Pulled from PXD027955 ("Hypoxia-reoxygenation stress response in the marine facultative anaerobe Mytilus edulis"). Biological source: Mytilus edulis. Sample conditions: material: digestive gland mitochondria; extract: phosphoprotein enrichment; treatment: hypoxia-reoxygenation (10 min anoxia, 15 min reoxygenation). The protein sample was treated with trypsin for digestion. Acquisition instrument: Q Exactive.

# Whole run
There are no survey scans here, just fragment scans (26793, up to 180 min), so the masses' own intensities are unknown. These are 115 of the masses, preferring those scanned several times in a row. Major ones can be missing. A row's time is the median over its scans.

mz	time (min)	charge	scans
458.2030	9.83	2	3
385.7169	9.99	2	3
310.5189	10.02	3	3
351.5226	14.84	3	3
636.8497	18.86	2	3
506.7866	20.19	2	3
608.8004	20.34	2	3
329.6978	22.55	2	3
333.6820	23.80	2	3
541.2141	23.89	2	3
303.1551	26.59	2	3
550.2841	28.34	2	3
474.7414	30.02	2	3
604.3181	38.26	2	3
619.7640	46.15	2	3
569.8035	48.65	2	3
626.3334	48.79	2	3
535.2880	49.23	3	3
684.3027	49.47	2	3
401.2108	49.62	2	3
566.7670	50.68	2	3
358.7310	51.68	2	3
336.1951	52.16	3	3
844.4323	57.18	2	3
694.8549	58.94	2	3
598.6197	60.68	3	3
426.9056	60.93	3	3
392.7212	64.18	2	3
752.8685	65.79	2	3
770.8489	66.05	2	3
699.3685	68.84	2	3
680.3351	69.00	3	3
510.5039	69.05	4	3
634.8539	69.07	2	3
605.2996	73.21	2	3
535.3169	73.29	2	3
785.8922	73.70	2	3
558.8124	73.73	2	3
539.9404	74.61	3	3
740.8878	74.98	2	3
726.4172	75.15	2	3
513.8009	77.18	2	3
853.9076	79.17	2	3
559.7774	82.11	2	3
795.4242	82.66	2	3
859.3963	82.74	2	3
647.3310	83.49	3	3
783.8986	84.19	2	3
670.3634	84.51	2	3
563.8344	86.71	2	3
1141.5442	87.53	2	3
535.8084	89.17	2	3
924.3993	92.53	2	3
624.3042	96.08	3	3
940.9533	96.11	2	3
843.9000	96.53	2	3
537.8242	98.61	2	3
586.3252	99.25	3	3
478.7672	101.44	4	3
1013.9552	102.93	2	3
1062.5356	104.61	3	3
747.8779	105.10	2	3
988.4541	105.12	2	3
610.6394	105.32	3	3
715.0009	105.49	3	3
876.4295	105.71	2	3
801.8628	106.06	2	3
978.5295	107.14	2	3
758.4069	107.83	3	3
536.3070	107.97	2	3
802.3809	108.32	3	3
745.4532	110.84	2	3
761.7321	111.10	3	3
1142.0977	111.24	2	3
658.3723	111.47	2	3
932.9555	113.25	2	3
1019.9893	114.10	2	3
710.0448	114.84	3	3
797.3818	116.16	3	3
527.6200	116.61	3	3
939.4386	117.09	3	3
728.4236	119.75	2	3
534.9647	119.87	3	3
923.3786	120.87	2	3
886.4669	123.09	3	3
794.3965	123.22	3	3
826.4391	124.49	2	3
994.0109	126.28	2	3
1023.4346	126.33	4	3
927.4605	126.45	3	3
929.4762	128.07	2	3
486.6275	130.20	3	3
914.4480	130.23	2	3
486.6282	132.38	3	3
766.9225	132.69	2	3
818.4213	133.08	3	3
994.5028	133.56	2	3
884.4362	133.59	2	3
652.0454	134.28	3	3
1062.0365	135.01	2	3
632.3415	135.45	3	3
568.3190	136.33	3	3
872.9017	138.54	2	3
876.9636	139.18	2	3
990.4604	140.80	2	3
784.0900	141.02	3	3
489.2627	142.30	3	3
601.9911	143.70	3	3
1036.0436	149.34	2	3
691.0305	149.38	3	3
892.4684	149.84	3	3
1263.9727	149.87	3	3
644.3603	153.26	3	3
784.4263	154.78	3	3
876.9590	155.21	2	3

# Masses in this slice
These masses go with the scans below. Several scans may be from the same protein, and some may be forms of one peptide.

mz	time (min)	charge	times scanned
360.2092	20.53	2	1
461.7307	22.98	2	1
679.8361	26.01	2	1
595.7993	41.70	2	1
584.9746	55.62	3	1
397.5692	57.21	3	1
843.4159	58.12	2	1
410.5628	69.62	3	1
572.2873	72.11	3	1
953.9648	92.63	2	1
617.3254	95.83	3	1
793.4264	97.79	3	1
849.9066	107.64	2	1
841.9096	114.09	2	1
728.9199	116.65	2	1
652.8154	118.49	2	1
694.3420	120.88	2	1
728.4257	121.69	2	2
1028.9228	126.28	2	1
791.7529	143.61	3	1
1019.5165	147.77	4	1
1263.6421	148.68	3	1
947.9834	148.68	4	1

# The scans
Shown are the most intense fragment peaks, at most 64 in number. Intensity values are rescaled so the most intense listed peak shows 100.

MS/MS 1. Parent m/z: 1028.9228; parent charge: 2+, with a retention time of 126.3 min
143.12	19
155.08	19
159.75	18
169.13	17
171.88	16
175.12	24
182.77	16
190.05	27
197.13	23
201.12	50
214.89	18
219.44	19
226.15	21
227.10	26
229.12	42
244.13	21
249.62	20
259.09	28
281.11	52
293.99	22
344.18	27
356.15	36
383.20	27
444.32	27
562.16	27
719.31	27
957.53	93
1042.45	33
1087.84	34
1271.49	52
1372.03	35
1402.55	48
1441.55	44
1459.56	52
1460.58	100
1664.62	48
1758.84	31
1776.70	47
Possible sequences:
  KPEPEEESDDDMGFGLFD | 0.90
Peaks accounted for:
b2	226.15
y2	281.11
EPE internal	356.15
b11	1271.49
b12	1402.55
b13-H2O	1441.55
b13	1459.56
b16	1776.70

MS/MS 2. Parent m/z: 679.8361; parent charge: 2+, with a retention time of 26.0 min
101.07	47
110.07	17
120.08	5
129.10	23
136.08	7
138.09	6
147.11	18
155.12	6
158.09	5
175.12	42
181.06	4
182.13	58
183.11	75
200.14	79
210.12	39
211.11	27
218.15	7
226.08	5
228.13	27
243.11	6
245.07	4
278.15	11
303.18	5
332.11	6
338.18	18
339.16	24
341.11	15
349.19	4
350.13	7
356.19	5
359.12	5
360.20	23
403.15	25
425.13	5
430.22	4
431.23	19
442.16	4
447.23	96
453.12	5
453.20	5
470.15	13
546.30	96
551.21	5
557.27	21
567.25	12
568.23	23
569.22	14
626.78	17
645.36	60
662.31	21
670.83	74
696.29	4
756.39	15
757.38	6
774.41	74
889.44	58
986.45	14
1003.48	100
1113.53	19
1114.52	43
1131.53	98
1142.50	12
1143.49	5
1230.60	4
Possible sequences:
  QVQNDEVVSGQR | 0.99
Peaks accounted for:
a1	101.07
y1-NH3	158.09
y1	175.12
a2	200.14
b2-H2O	210.12
b2-NH3	211.11
b2	228.13
QN internal	243.11
DE internal	245.07
y2	303.18
b3-H2O	338.18
b3-NH3	339.16
NDE-H2O internal	341.11
b3	356.19
NDE internal	359.12
y3	360.20
y4	447.23
b4-NH3	453.20
y5	546.30
y10-H2O^2	557.27
b5-H2O	567.25
b5-NH3	568.23
y6	645.36
precursor-H2O^2	670.83
b6-H2O	696.29
y7-NH3	757.38
y7	774.41
y8	889.44
y9-NH3	986.45
y9	1003.48
y10-H2O	1113.53
y10-NH3	1114.52
y10	1131.53
y11	1230.60

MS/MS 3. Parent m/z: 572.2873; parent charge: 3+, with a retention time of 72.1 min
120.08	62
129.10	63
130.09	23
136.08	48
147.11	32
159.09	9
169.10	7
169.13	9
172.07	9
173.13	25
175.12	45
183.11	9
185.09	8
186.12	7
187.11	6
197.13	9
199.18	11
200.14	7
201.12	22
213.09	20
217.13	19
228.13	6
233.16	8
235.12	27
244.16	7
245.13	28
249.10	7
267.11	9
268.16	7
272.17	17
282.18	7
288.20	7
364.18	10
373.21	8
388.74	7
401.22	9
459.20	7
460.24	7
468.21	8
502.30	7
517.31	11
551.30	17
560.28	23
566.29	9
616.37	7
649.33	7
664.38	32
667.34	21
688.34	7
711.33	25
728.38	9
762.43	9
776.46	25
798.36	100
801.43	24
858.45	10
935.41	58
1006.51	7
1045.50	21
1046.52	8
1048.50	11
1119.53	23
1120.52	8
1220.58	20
Possible sequences:
  HPFLTALHSC(+57.02)FQTR | 0.99
Peaks accounted for:
immonium F	120.08
y1	175.12
PF-CO internal	217.13
b2	235.12
PF internal	245.13
b3-H2O	364.18
y7-H2O^2	459.20
y7^2	468.21
y4	551.30
y9^2	560.28
precursor-H2O^3	566.29
b6	667.34
y5	711.33
b7-H2O	762.43
y6	798.36
y7	935.41
y8	1048.50
y9	1119.53
y10	1220.58

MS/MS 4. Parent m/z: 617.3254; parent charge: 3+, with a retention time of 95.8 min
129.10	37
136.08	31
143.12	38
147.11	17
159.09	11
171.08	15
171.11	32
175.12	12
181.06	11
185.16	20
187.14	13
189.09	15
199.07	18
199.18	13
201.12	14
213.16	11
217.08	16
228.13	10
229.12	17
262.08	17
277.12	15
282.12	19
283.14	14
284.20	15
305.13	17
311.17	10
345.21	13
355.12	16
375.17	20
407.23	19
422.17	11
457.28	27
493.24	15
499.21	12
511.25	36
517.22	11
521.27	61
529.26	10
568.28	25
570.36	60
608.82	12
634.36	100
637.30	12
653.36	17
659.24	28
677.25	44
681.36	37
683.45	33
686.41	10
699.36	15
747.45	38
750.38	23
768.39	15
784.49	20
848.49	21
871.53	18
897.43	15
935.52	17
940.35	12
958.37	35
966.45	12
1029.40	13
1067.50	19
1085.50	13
Possible sequences:
  EGDKVGLSESTLLNM(+15.99)LK | 0.99
Peaks accounted for:
y1-H2O	129.10
y1	147.11
LNM(+15.99) internal	375.17
y3	407.23
y4-CH4SO	457.28
b5-H2O	511.25
y4	521.27
b5	529.26
b6-H2O	568.28
y5-CH4SO	570.36
b12^2	608.82
y5	634.36
b7-H2O	681.36
y6-CH4SO	683.45
b7	699.36
y6	747.45
b8-H2O	768.39
y7-CH4SO	784.49
y7	848.49
y8-CH4SO	871.53
b9-H2O	897.43
y8	935.52
b11-H2O	1085.50

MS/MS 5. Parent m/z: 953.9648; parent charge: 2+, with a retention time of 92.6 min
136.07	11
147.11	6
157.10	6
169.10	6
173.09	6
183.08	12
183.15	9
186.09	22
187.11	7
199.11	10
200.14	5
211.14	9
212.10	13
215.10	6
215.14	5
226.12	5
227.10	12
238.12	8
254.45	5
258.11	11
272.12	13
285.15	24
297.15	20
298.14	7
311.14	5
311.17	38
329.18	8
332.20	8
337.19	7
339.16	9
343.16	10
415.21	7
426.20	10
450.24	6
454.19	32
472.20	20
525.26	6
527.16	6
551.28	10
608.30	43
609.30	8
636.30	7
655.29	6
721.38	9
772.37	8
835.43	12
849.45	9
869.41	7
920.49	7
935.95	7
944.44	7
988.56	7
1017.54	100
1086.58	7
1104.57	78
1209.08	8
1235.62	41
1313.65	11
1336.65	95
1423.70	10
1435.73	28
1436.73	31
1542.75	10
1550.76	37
Possible sequences:
  EAGVDVTMSPAQLGTTMAK | 0.99
Peaks accounted for:
y1	147.11
GV internal	157.10
PA internal	169.10
a2	173.09
b2-H2O	183.08
VD-CO internal	187.11
y2-H2O	200.14
VD internal	215.10
b3	258.11
GVD internal	272.12
PAQ internal	297.15
b4-H2O	339.16
AGVD internal	343.16
y4	450.24
b5-H2O	454.19
b5	472.20
y5	551.28
y6	608.30
y12-H2O^2	609.30
y7	721.38
y8	849.45
y9	920.49
y10	1017.54
y11-H2O	1086.58
y11	1104.57
y12	1235.62
y13	1336.65
y14	1435.73
y14 13C	1436.73
y15	1550.76

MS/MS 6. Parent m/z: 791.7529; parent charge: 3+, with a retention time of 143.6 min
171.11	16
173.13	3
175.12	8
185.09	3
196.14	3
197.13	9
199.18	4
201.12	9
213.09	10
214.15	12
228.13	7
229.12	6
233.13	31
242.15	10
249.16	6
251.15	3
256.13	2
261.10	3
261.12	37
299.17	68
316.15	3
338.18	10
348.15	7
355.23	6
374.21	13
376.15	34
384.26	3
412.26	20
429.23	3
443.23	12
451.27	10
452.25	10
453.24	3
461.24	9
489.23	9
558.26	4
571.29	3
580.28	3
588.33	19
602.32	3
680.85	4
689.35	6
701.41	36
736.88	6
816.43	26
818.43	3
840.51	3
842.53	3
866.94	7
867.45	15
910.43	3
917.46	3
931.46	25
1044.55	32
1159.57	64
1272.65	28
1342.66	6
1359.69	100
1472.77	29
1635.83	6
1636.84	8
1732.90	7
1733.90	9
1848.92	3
Possible sequences:
  AVQLIDPYISIDLDDIHIYR via the M+1 peak | 0.99
Peaks accounted for:
b2	171.11
IS-CO internal	173.13
y1	175.12
DP-CO internal	185.09
IS internal	201.12
DP internal	213.09
QL-CO internal	214.15
VQ internal	228.13
ID internal	229.12
PY-CO internal	233.13
QL internal	242.15
IH internal	251.15
PY internal	261.12
b3	299.17
SID internal	316.15
y2	338.18
QLI internal	355.23
PYI internal	374.21
DPY internal	376.15
a4	384.26
b4	412.26
ISID internal	429.23
y3	451.27
PYIS internal	461.24
IDPY internal	489.23
y4-NH3	571.29
y9^2	580.28
y4	588.33
PYISID internal	689.35
y5	701.41
y12^2	736.88
y6	816.43
y13^2	818.43
y14^2	866.94
y14^2 13C	867.45
y7	931.46
y8	1044.55
y9	1159.57
y10	1272.65
y11-NH3	1342.66
y11	1359.69
y12	1472.77
y13	1635.83
y13 13C	1636.84
y14	1732.90
y14 13C	1733.90

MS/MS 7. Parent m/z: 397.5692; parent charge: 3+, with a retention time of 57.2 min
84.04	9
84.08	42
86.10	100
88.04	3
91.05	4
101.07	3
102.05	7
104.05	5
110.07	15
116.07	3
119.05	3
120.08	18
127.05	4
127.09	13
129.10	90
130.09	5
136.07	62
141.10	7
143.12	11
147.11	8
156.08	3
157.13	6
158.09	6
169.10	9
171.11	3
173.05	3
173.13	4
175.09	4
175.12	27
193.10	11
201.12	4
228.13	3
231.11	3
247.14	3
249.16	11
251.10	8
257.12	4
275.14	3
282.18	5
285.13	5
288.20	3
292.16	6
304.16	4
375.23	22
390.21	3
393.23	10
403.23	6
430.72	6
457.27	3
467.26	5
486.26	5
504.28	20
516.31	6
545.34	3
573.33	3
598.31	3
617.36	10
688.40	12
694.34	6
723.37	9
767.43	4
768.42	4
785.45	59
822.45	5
Possible sequences: unassigned

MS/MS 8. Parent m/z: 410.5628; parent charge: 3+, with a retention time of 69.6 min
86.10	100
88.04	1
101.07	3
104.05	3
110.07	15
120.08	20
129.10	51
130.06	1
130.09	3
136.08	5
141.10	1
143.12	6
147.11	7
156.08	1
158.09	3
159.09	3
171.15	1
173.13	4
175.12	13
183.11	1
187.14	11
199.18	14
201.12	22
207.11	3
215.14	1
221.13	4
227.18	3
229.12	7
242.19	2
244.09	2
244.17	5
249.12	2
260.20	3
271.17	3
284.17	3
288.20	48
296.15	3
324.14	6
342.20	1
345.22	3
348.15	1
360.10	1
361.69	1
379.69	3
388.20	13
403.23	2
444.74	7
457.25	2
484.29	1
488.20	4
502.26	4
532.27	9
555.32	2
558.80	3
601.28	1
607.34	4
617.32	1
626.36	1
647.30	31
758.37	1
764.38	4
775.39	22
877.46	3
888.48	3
Possible sequences:
  ILDIKDEDLR | 0.99
Peaks accounted for:
immonium L/I	86.10
immonium D	88.04
y1-NH3	158.09
y1	175.12
a2	199.18
LD-CO internal	201.12
b2	227.18
LD internal	229.12
IK internal	242.19
y2-NH3	271.17
y2	288.20
b3	342.20
DED internal	360.10
y6-NH3^2	379.69
y6^2	388.20
y3	403.23
y7^2	444.74
KDED internal	488.20
y8^2	502.26
y4	532.27
y9^2	558.80
y5	647.30
y6-NH3	758.37
y6	775.39
y7	888.48

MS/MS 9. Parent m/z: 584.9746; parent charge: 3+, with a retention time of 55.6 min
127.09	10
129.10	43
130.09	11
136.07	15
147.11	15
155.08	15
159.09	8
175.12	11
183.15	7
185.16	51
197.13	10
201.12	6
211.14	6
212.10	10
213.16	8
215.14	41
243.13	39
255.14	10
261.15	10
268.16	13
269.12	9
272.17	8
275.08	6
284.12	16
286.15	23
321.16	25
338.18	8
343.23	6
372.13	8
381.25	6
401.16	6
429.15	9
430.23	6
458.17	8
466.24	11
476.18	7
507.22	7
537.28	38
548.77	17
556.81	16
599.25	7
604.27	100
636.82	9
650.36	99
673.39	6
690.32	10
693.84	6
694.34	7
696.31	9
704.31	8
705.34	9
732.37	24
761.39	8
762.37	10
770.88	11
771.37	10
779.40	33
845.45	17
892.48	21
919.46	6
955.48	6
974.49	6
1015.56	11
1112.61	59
Possible sequences:
  LVGPNC(+57.02)PGIIKPGEC(+71.04)K | 0.90
Peaks accounted for:
y1-H2O	129.10
y1-NH3	130.09
y1	147.11
a2	185.16
b2	213.16
PGI internal	268.16
GPN internal	269.12
PGE internal	284.12
y2	321.16
PNC(+57.02) internal	372.13
PGII internal	381.25
GPNC(+57.02) internal	429.15
PGEC(+71.04) internal	458.17
y4	507.22
y10^2	556.81
y5	604.27
y11^2	636.82
y12^2	693.84
y12^2 13C	694.34
y6	732.37
y14-NH3^2	762.37
y14^2	770.88
y7	845.45
y9	1015.56
y10	1112.61

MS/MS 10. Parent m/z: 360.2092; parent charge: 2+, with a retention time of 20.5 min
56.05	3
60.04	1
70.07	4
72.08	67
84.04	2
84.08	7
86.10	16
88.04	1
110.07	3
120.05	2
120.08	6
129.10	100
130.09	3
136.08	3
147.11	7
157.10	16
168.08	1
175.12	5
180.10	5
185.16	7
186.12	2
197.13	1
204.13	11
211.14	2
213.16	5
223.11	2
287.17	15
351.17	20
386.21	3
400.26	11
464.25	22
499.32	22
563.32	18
Possible sequences:
  GVVLM(+15.99)GK | 0.99
Peaks accounted for:
immonium V	72.08
immonium K-NH3	84.08
immonium L/I	86.10
a2	129.10
y1-NH3	130.09
y1	147.11
b2	157.10
VL-CO internal	185.16
y2-H2O	186.12
y2	204.13
VL internal	213.16
y3-CH4SO	287.17
y3	351.17
y4-CH4SO	400.26
y4	464.25
y5-CH4SO	499.32
y5	563.32

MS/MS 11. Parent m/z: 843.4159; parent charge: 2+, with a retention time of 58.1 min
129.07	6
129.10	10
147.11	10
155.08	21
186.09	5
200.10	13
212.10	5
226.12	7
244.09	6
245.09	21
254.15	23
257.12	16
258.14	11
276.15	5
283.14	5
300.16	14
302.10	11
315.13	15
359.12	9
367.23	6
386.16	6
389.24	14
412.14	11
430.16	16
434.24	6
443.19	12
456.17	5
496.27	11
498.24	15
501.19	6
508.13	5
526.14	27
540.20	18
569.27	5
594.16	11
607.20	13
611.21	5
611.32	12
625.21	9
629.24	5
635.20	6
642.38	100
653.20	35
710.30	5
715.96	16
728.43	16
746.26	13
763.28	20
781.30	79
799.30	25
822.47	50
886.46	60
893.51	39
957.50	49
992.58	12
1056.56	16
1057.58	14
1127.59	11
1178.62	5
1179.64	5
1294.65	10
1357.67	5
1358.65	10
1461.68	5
Possible sequences: not identified
A peptide near this m/z would explain some peaks: GAAGADDAVAPM(+15.99)PGVIEK (2+), giving b2 129.07, y1 147.11, b3 200.10, b4 257.12, y2 276.15, y3 389.24, b6 443.19, y6 642.38, y9 957.50, y13 1357.67

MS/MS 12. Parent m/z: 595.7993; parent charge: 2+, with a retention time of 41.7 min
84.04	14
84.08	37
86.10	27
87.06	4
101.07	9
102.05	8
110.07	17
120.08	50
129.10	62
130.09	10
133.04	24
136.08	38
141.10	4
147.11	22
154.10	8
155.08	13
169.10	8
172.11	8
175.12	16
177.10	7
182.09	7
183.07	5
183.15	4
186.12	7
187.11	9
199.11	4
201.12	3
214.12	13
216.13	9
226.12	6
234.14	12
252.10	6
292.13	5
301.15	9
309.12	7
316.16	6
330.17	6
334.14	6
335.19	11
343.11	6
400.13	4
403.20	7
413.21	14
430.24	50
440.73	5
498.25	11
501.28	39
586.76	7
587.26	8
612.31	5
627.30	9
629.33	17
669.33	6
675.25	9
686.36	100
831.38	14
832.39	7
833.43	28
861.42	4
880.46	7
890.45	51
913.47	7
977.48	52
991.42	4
Possible sequences:
  GGVSGFGQAPASR | 0.99
Peaks accounted for:
immonium Q-NH3	84.04
a2	87.06
immonium Q	101.07
immonium F	120.08
AP-CO internal	141.10
AP internal	169.10
y1	175.12
a3	186.12
VS internal	187.11
b3	214.12
SGF internal	292.13
b4	301.15
y3-NH3	316.16
y4-NH3	413.21
y4	430.24
y5	501.28
y6-NH3	612.31
y6	629.33
y7-NH3	669.33
y7	686.36
y8	833.43
y9	890.45
y10	977.48

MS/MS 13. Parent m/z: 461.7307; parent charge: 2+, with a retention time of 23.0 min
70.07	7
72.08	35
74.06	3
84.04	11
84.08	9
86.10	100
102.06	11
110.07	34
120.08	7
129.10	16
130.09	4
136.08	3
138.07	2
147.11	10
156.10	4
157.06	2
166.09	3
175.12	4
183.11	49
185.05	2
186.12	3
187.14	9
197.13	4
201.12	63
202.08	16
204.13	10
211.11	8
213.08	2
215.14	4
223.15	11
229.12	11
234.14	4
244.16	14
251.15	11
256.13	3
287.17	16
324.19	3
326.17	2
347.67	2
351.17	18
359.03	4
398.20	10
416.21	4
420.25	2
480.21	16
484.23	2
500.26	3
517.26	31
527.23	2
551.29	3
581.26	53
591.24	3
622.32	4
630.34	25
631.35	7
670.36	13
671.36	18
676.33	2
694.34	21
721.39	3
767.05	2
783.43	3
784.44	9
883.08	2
Possible sequences:
  EVLTEM(+15.99)GK | 0.99
Peaks accounted for:
immonium V	72.08
immonium T	74.06
immonium E-H2O	84.04
immonium K-NH3	84.08
immonium L/I	86.10
a1	102.06
y1-H2O	129.10
y1-NH3	130.09
y1	147.11
y2-H2O	186.12
LT-CO internal	187.14
LT-H2O internal	197.13
a2	201.12
y2	204.13
b2-H2O	211.11
LT internal	215.14
b2	229.12
y3-CH4SO	287.17
b3-H2O	324.19
y6^2	347.67
y3	351.17
y4-CH4SO	416.21
y4	480.21
y5-CH4SO	517.26
y5	581.26
y6-CH4SO	630.34
y6-H2O	676.33
y6	694.34

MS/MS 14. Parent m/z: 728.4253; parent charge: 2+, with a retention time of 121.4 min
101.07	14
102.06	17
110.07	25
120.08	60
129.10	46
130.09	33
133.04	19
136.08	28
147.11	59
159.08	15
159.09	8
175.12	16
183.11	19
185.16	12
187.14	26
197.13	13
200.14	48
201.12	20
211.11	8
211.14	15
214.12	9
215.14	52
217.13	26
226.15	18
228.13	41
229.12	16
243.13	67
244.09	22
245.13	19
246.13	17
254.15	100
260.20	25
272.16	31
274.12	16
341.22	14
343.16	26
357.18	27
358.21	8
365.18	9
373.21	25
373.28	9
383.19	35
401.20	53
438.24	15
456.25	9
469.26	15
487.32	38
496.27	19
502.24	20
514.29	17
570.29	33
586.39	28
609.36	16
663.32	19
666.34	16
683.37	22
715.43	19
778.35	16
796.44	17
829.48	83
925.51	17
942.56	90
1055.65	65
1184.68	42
Possible sequences:
  GTIEILNEVNLIK | 0.99
Peaks accounted for:
immonium E	102.06
y1-H2O	129.10
y1-NH3	130.09
y1	147.11
b2	159.08
TI-CO internal	187.14
TI-H2O internal	197.13
LN-CO internal	200.14
EV-CO internal	201.12
EV-H2O internal	211.11
VN internal	214.12
TI internal	215.14
LN internal	228.13
EV internal	229.12
IE internal	243.13
NE internal	244.09
b3-H2O	254.15
y2	260.20
b3	272.16
ILN internal	341.22
NEV internal	343.16
LNE internal	357.18
a4	373.21
y3	373.28
b4-H2O	383.19
b4	401.20
LNEV internal	456.25
y4	487.32
b5-H2O	496.27
b5	514.29
y5	586.39
b6-H2O	609.36
y6	715.43
y7	829.48
y8	942.56
y9	1055.65
y10	1184.68

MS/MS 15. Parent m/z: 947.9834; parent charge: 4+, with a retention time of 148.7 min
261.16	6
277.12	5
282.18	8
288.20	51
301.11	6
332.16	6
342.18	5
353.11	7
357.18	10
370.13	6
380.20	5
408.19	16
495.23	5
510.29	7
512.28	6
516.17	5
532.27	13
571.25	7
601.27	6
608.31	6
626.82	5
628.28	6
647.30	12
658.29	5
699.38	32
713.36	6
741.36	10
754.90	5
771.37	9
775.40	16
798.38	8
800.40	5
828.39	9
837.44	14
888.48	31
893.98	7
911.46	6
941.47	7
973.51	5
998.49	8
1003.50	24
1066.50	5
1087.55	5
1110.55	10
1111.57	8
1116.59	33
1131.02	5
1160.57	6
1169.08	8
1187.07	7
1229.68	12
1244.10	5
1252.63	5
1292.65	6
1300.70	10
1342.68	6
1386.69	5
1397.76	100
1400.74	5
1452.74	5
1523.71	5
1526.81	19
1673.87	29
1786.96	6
Relative to scan 8, this peptide measures about 2559.24 Da heavier. The peaks in common include that scan's y2, y4, y5, y6 and y7.
Possible sequences:
  ISPFYYGLGIQNVYDNGTIFEPAILDIKDEDLR | 0.99
Peaks accounted for:
IF internal	261.16
FE internal	277.12
PAI internal	282.18
y2	288.20
SPF internal	332.16
QNV internal	342.18
PFY internal	408.19
SPFY internal	495.23
PAILD internal	510.29
y4	532.27
PFYY internal	571.25
b5	608.31
PFYYG internal	628.28
y5	647.30
y12^2	699.38
PFYYGL internal	741.36
y13-H2O^2	754.90
b6	771.37
y6	775.40
a7	800.40
b7	828.39
y14^2	837.44
y7	888.48
y15^2	893.98
b8	941.47
b9	998.49
y8	1003.50
y19^2	1087.55
b10	1111.57
y9	1116.59
y20-NH3^2	1160.57
y20^2	1169.08
y10	1229.68
y11	1300.70
y12	1397.76
b13	1452.74
y13	1526.81
y14	1673.87
y15	1786.96

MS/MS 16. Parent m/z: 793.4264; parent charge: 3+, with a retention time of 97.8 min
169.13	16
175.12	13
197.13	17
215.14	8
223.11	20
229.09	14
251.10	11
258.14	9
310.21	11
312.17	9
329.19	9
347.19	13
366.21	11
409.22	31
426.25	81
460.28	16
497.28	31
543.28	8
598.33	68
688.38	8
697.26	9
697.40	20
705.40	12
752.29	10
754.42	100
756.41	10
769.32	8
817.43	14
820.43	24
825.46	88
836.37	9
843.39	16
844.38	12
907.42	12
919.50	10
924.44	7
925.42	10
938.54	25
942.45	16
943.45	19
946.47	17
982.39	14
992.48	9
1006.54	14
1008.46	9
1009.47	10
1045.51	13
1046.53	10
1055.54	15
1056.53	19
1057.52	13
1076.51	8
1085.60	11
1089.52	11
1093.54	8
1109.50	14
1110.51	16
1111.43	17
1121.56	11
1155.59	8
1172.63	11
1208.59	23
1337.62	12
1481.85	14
Possible sequences:
  NNNSGPNAKPVISFIAGVTAPPGR | 0.99
Peaks accounted for:
PV-CO internal	169.13
y1	175.12
PV internal	197.13
b2	229.09
GVT internal	258.14
PVI internal	310.21
y3-NH3	312.17
y4-NH3	409.22
y4	426.25
y5	497.28
y6	598.33
y7	697.40
b8-NH3	752.29
y8	754.42
b8	769.32
y9	825.46
y10	938.54
b11-NH3	1076.51
y11	1085.60
b11	1093.54
y15	1481.85

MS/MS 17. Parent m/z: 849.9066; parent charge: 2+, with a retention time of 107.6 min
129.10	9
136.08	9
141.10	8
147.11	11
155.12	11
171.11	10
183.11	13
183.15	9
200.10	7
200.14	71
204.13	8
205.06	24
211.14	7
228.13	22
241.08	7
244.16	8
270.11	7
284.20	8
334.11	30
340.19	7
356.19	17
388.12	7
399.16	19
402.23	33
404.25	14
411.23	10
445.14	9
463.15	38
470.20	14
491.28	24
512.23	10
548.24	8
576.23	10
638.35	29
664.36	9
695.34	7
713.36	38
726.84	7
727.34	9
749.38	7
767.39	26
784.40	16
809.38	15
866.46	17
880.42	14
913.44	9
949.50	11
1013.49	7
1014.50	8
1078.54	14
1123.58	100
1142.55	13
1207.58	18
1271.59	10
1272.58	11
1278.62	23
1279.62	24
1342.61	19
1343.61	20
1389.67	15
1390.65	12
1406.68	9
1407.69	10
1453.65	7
Possible sequences:
  M(+15.99)GEEIPLEAPWDAPK | 0.99
Peaks accounted for:
y1-H2O	129.10
y1	147.11
b2	205.06
y2	244.16
b3-CH4SO	270.11
b3	334.11
EIP internal	340.19
PLEA internal	411.23
b4-H2O	445.14
b4	463.15
APWD internal	470.20
b5-CH4SO	512.23
a5	548.24
b5	576.23
y6	713.36
y7	784.40
y8	913.44
y10	1123.58
Probably mixed in: NIQAEEM(+15.99)VEFSSGLK (2+), giving b2 228.13, b3 356.19, y4 404.25, y5 491.28, y6 638.35, y7 767.39, y8 866.46, y9 1013.49, y11 1271.59, y12 1342.61

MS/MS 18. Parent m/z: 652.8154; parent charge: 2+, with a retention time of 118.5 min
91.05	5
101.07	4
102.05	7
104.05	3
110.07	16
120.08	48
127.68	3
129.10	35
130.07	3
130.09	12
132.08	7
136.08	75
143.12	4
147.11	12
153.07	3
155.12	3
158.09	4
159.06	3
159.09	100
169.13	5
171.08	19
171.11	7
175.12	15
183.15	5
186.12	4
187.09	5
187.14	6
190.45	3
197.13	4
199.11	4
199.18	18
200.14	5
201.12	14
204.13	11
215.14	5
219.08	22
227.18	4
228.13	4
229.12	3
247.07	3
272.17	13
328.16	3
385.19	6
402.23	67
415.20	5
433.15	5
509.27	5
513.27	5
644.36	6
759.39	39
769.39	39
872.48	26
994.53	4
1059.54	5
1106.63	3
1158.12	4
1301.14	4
Possible sequences:
  DMWIDLEPTGK | 0.99
Peaks accounted for:
immonium E	102.05
immonium M	104.05
y1-H2O	129.10
y1-NH3	130.09
y1	147.11
immonium W	159.09
PT-CO internal	171.11
y2-H2O	186.12
PT internal	199.11
ID-CO internal	201.12
y2	204.13
a2	219.08
ID internal	229.12
b2	247.07
y4	402.23
WID internal	415.20
b3	433.15
y5-H2O	513.27
y6	644.36
y7	759.39
y8	872.48

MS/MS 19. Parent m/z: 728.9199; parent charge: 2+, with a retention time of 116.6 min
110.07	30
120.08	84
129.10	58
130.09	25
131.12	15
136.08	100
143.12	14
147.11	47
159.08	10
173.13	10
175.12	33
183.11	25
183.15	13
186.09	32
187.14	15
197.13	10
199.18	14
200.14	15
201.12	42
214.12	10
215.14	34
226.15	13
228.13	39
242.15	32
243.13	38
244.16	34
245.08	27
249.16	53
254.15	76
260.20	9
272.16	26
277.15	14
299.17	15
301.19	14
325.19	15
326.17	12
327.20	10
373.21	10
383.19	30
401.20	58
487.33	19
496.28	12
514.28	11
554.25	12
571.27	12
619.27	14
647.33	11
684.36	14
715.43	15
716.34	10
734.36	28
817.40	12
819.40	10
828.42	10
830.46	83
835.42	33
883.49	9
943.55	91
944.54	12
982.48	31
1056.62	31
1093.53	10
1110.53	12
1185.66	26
Relative to scan 14, the neutral mass is about 0.99 Da heavier. Recurring here: that scan's b2, b3, b4, b5, y1, y2, y4 and y6. Shifted by that mass: that scan's y7 to 830.46, y8 to 943.55, y9 to 1056.62, y10 to 1185.66.
Possible sequences:
  GTIEILN(+0.98)EVNLIK | 0.99
Peaks accounted for:
y1-H2O	129.10
y1-NH3	130.09
y1	147.11
b2	159.08
a3	244.16
b3-H2O	254.15
y2	260.20
b3	272.16
VNL internal	327.20
b4-H2O	383.19
b4	401.20
y4	487.33
b5-H2O	496.28
b5	514.28
y6	715.43
y7	830.46
y8	943.55
y9	1056.62
y10	1185.66

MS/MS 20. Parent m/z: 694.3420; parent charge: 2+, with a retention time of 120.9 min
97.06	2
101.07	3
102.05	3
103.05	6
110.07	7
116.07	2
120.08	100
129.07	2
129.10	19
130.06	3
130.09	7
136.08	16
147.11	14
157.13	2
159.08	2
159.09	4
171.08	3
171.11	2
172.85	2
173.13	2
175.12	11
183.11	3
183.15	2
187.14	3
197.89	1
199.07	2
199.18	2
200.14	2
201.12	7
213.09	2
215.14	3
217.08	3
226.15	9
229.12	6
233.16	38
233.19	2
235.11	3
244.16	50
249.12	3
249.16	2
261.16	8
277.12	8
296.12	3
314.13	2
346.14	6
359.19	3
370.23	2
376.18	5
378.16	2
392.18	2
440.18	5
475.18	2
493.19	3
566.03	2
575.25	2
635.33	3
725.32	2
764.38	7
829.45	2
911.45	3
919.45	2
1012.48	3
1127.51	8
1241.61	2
Possible sequences:
  FLDTFEYLDPK | 0.99
Peaks accounted for:
immonium E	102.05
immonium F	120.08
y1-H2O	129.10
y1-NH3	130.09
immonium Y	136.08
y1	147.11
DT-H2O internal	199.07
LD-CO internal	201.12
DP internal	213.09
DT internal	217.08
y2-H2O	226.15
LD internal	229.12
a2	233.16
y2	244.16
TF internal	249.12
b2	261.16
FE internal	277.12
y3	359.19
b3	376.18
YLD internal	392.18
FEY internal	440.18
DTFE internal	493.19
y5	635.33
y6	764.38
y7	911.45
y8	1012.48
y9	1127.51

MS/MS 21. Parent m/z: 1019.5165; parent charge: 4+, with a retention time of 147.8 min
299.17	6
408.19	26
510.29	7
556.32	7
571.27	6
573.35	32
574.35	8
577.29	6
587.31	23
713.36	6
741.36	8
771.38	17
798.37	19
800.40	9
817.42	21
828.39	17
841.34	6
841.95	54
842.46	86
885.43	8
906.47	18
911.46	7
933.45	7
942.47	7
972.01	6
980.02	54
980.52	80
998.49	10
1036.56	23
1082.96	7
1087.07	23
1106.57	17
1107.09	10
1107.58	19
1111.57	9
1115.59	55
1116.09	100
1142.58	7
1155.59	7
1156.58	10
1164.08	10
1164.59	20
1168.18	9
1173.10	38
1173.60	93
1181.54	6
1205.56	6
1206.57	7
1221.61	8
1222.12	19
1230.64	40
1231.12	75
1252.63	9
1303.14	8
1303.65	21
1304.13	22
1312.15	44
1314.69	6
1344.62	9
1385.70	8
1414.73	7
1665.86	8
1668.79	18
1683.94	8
Compared with scan 15, the neutral mass is about 286.13 Da heavier. The peaks in common include scan 15's b6, b7, b9 and b10. Moved by the same mass, divided by the ion's charge: that scan's y19^2 to 1230.64 (y21^2 here), y20^2 to 1312.15 (y22^2 here).
Possible sequences:
  ISPFYYGLGIQNVYDN(+0.98)GTIFEPAILDIKDEDLRER | 0.95
Peaks accounted for:
GIQ internal	299.17
PFY internal	408.19
PAILD internal	510.29
y4-NH3	556.32
y4	573.35
y9^2	587.31
PFYYGL internal	741.36
b6	771.38
y6-NH3	800.40
y6	817.42
b7	828.39
y14^2	841.95
y14^2 13C	842.46
y15^2	906.47
y16^2	980.02
y16^2 13C	980.52
b9	998.49
y17^2	1036.56
y18^2	1087.07
y19-H2O^2	1106.57
y19-NH3^2	1107.09
y19-NH3^2 13C	1107.58
b10	1111.57
y19^2	1115.59
y19^2 13C	1116.09
y9-H2O	1155.59
y30^3	1156.58
y20-H2O^2	1164.08
y20-NH3^2	1164.59
y20^2	1173.10
y9	1173.60
b11-H2O	1221.61
y21-NH3^2	1222.12
y21^2	1230.64
y22-H2O^2	1303.14
y22-NH3^2	1303.65
y22^2	1312.15
y14-NH3	1665.86

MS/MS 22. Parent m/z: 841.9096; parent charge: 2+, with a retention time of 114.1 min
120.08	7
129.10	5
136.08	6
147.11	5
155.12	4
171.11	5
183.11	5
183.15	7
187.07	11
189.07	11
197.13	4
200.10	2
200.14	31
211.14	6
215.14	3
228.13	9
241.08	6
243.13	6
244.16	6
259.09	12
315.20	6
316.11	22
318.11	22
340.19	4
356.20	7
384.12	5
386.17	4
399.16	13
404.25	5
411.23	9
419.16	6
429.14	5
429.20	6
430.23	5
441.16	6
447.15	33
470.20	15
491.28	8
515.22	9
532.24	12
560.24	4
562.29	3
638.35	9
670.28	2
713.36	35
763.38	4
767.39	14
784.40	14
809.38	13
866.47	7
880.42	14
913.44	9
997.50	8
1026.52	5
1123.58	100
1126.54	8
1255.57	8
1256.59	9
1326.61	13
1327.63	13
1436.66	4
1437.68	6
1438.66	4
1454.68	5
Against scan 17, this peptide measures about 15.99 Da lighter. Recurring here: that scan's y1, y2, y6, y7, y8 and y10. Shifted by that mass: that scan's b2 to 189.07, b3 to 318.11, b4 to 447.15, b5 to 560.24.
Possible sequences:
  MGEEIPLEAPWDAPK | 0.99
Peaks accounted for:
y1-H2O	129.10
y1	147.11
IP-CO internal	183.15
GE internal	187.07
b2	189.07
IP internal	211.14
EI-CO internal	215.14
EE-H2O internal	241.08
EI internal	243.13
y2	244.16
EE internal	259.09
y3	315.20
GEE internal	316.11
b3	318.11
EIP internal	340.19
PWD internal	399.16
PLEA internal	411.23
a4	419.16
b4-H2O	429.14
GEEI internal	429.20
y4	430.23
b4	447.15
APWD internal	470.20
a5	532.24
b5	560.24
y10^2	562.29
y6	713.36
y7	784.40
y8	913.44
y9	1026.52
y10	1123.58
Probably mixed in: NIQAEEMVEFSSGLK (2+), giving b2 228.13, y4 404.25, y5 491.28, y6 638.35, y7 767.39, y9 997.50, y10 1126.54, y12 1326.61, y13 1454.68

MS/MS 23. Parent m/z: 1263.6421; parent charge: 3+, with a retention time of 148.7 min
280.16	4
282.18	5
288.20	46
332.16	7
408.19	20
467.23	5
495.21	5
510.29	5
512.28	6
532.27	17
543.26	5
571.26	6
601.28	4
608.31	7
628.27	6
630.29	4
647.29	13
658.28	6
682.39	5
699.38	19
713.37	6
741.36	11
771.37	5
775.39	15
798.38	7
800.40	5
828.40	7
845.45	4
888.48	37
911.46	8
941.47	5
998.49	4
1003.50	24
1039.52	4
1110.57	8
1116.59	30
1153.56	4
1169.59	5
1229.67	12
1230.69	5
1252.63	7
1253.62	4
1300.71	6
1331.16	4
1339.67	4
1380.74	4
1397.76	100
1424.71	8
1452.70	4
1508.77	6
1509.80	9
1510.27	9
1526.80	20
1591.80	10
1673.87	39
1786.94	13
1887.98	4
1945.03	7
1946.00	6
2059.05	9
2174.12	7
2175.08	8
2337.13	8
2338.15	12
The same neutral mass as scan 15, in a different charge state and at about the same time. The peaks in common include that scan's y9, y10, y11, y12, y12^2, y13, y14 and y15.
Possible sequences:
  ISPFYYGLGIQNVYDNGTIFEPAILDIKDEDLR | 0.99
Peaks accounted for:
b3-H2O	280.16
PAI internal	282.18
y2	288.20
SPF internal	332.16
PFY internal	408.19
PAILD internal	510.29
y4	532.27
PFYY internal	571.26
b5	608.31
PFYYG internal	628.27
y5	647.29
y12^2	699.38
PFYYGL internal	741.36
b6	771.37
y6	775.39
a7	800.40
b7	828.40
y7	888.48
b8	941.47
b9	998.49
y8	1003.50
y9	1116.59
y10	1229.67
y11	1300.71
y23-NH3^2	1331.16
y23^2	1339.67
y12-NH3	1380.74
y12	1397.76
y25^2	1424.71
y13-H2O	1508.77
y27^2	1509.80
y13	1526.80
y14	1673.87
y15	1786.94
y16	1887.98
y17	1945.03
y18	2059.05
y19	2174.12
y20	2337.13

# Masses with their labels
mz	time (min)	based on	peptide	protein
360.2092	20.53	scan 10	GVVLM(+15.99)GK	60S acidic ribosomal protein P0 (A0A8S3RZZ6)
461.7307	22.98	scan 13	EVLTEM(+15.99)GK	Amine oxidase (A0A8S3VA73)
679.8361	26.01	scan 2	QVQNDEVVSGQR	Protein kinase C (A0A8S3SYU1)
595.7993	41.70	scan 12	GGVSGFGQAPASR	Derlin (A0A8S3UTW8)
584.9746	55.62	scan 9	LVGPNC(+57.02)PGIIKPGEC(+71.04)K	Succinate--CoA ligase [ADP/GDP-forming] subunit alpha, mitochondrial (A0A8S3R089)
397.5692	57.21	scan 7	not assigned	-
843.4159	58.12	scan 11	not assigned	-
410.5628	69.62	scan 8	ILDIKDEDLR	60S acidic ribosomal protein P0 (A0A8S3RZZ6)
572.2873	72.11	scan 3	HPFLTALHSC(+57.02)FQTR	Protein kinase C (A0A8S3SYU1)
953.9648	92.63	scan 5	EAGVDVTMSPAQLGTTMAK	Succinate--CoA ligase [ADP/GDP-forming] subunit alpha, mitochondrial (A0A8S3R089)
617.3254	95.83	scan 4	EGDKVGLSESTLLNM(+15.99)LK	60S acidic ribosomal protein P0 (A0A8S3RZZ6)
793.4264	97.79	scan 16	NNNSGPNAKPVISFIAGVTAPPGR	Succinate--CoA ligase [ADP/GDP-forming] subunit alpha, mitochondrial (A0A8S3R089)
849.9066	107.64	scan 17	M(+15.99)GEEIPLEAPWDAPK	Amine oxidase (A0A8S3VA73)
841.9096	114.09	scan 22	MGEEIPLEAPWDAPK	Amine oxidase (A0A8S3VA73)
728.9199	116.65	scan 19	GTIEILN(+0.98)EVNLIK	60S acidic ribosomal protein P0 (A0A8S3RZZ6)
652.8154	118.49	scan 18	DMWIDLEPTGK	Protein kinase C (A0A8S3SYU1)
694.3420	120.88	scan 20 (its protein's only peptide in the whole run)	FLDTFEYLDPK	IVNS1ABP (A0A8S3UHG1) (rests on one peptide)
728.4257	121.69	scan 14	GTIEILNEVNLIK	60S acidic ribosomal protein P0 (A0A8S3RZZ6)
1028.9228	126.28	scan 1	KPEPEEESDDDMGFGLFD	60S acidic ribosomal protein P0 (A0A8S3RZZ6)
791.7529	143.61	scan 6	AVQLIDPYISIDLDDIHIYR via the M+1 peak	Protein kinase C (A0A8S3SYU1)
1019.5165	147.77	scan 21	ISPFYYGLGIQNVYDN(+0.98)GTIFEPAILDIKDEDLRER	60S acidic ribosomal protein P0 (A0A8S3RZZ6)
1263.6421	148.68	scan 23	ISPFYYGLGIQNVYDNGTIFEPAILDIKDEDLR	60S acidic ribosomal protein P0 (A0A8S3RZZ6)
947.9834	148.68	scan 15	ISPFYYGLGIQNVYDNGTIFEPAILDIKDEDLR	60S acidic ribosomal protein P0 (A0A8S3RZZ6)

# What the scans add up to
- Scans 1, 4, 8, 10, 14, 15, 19, 21 and 23: 7 peptides of 60S acidic ribosomal protein P0 (MEDL_26391, A0A8S3RZZ6). These scans cover residues 51-57, 150-214 and 298-315 of its 315 residues.
- Scans 2, 3, 6 and 18: 4 peptides of Protein kinase C (MEDL_35234, A0A8S3SYU1). These scans cover residues 34-53, 112-122, 226-237 and 432-445 of its 712 residues.
- Scans 5, 9 and 16: 3 peptides of Succinate--CoA ligase [ADP/GDP-forming] subunit alpha, mitochondrial (MEDL_16659, A0A8S3R089). These scans cover residues 147-162, 252-275 and 300-318 of its 325 residues.
- Scans 13, 17 and 22: 2 peptides of Amine oxidase (MEDL_63363, A0A8S3VA73). These scans cover residues 650-664 and 858-865 of its 926 residues.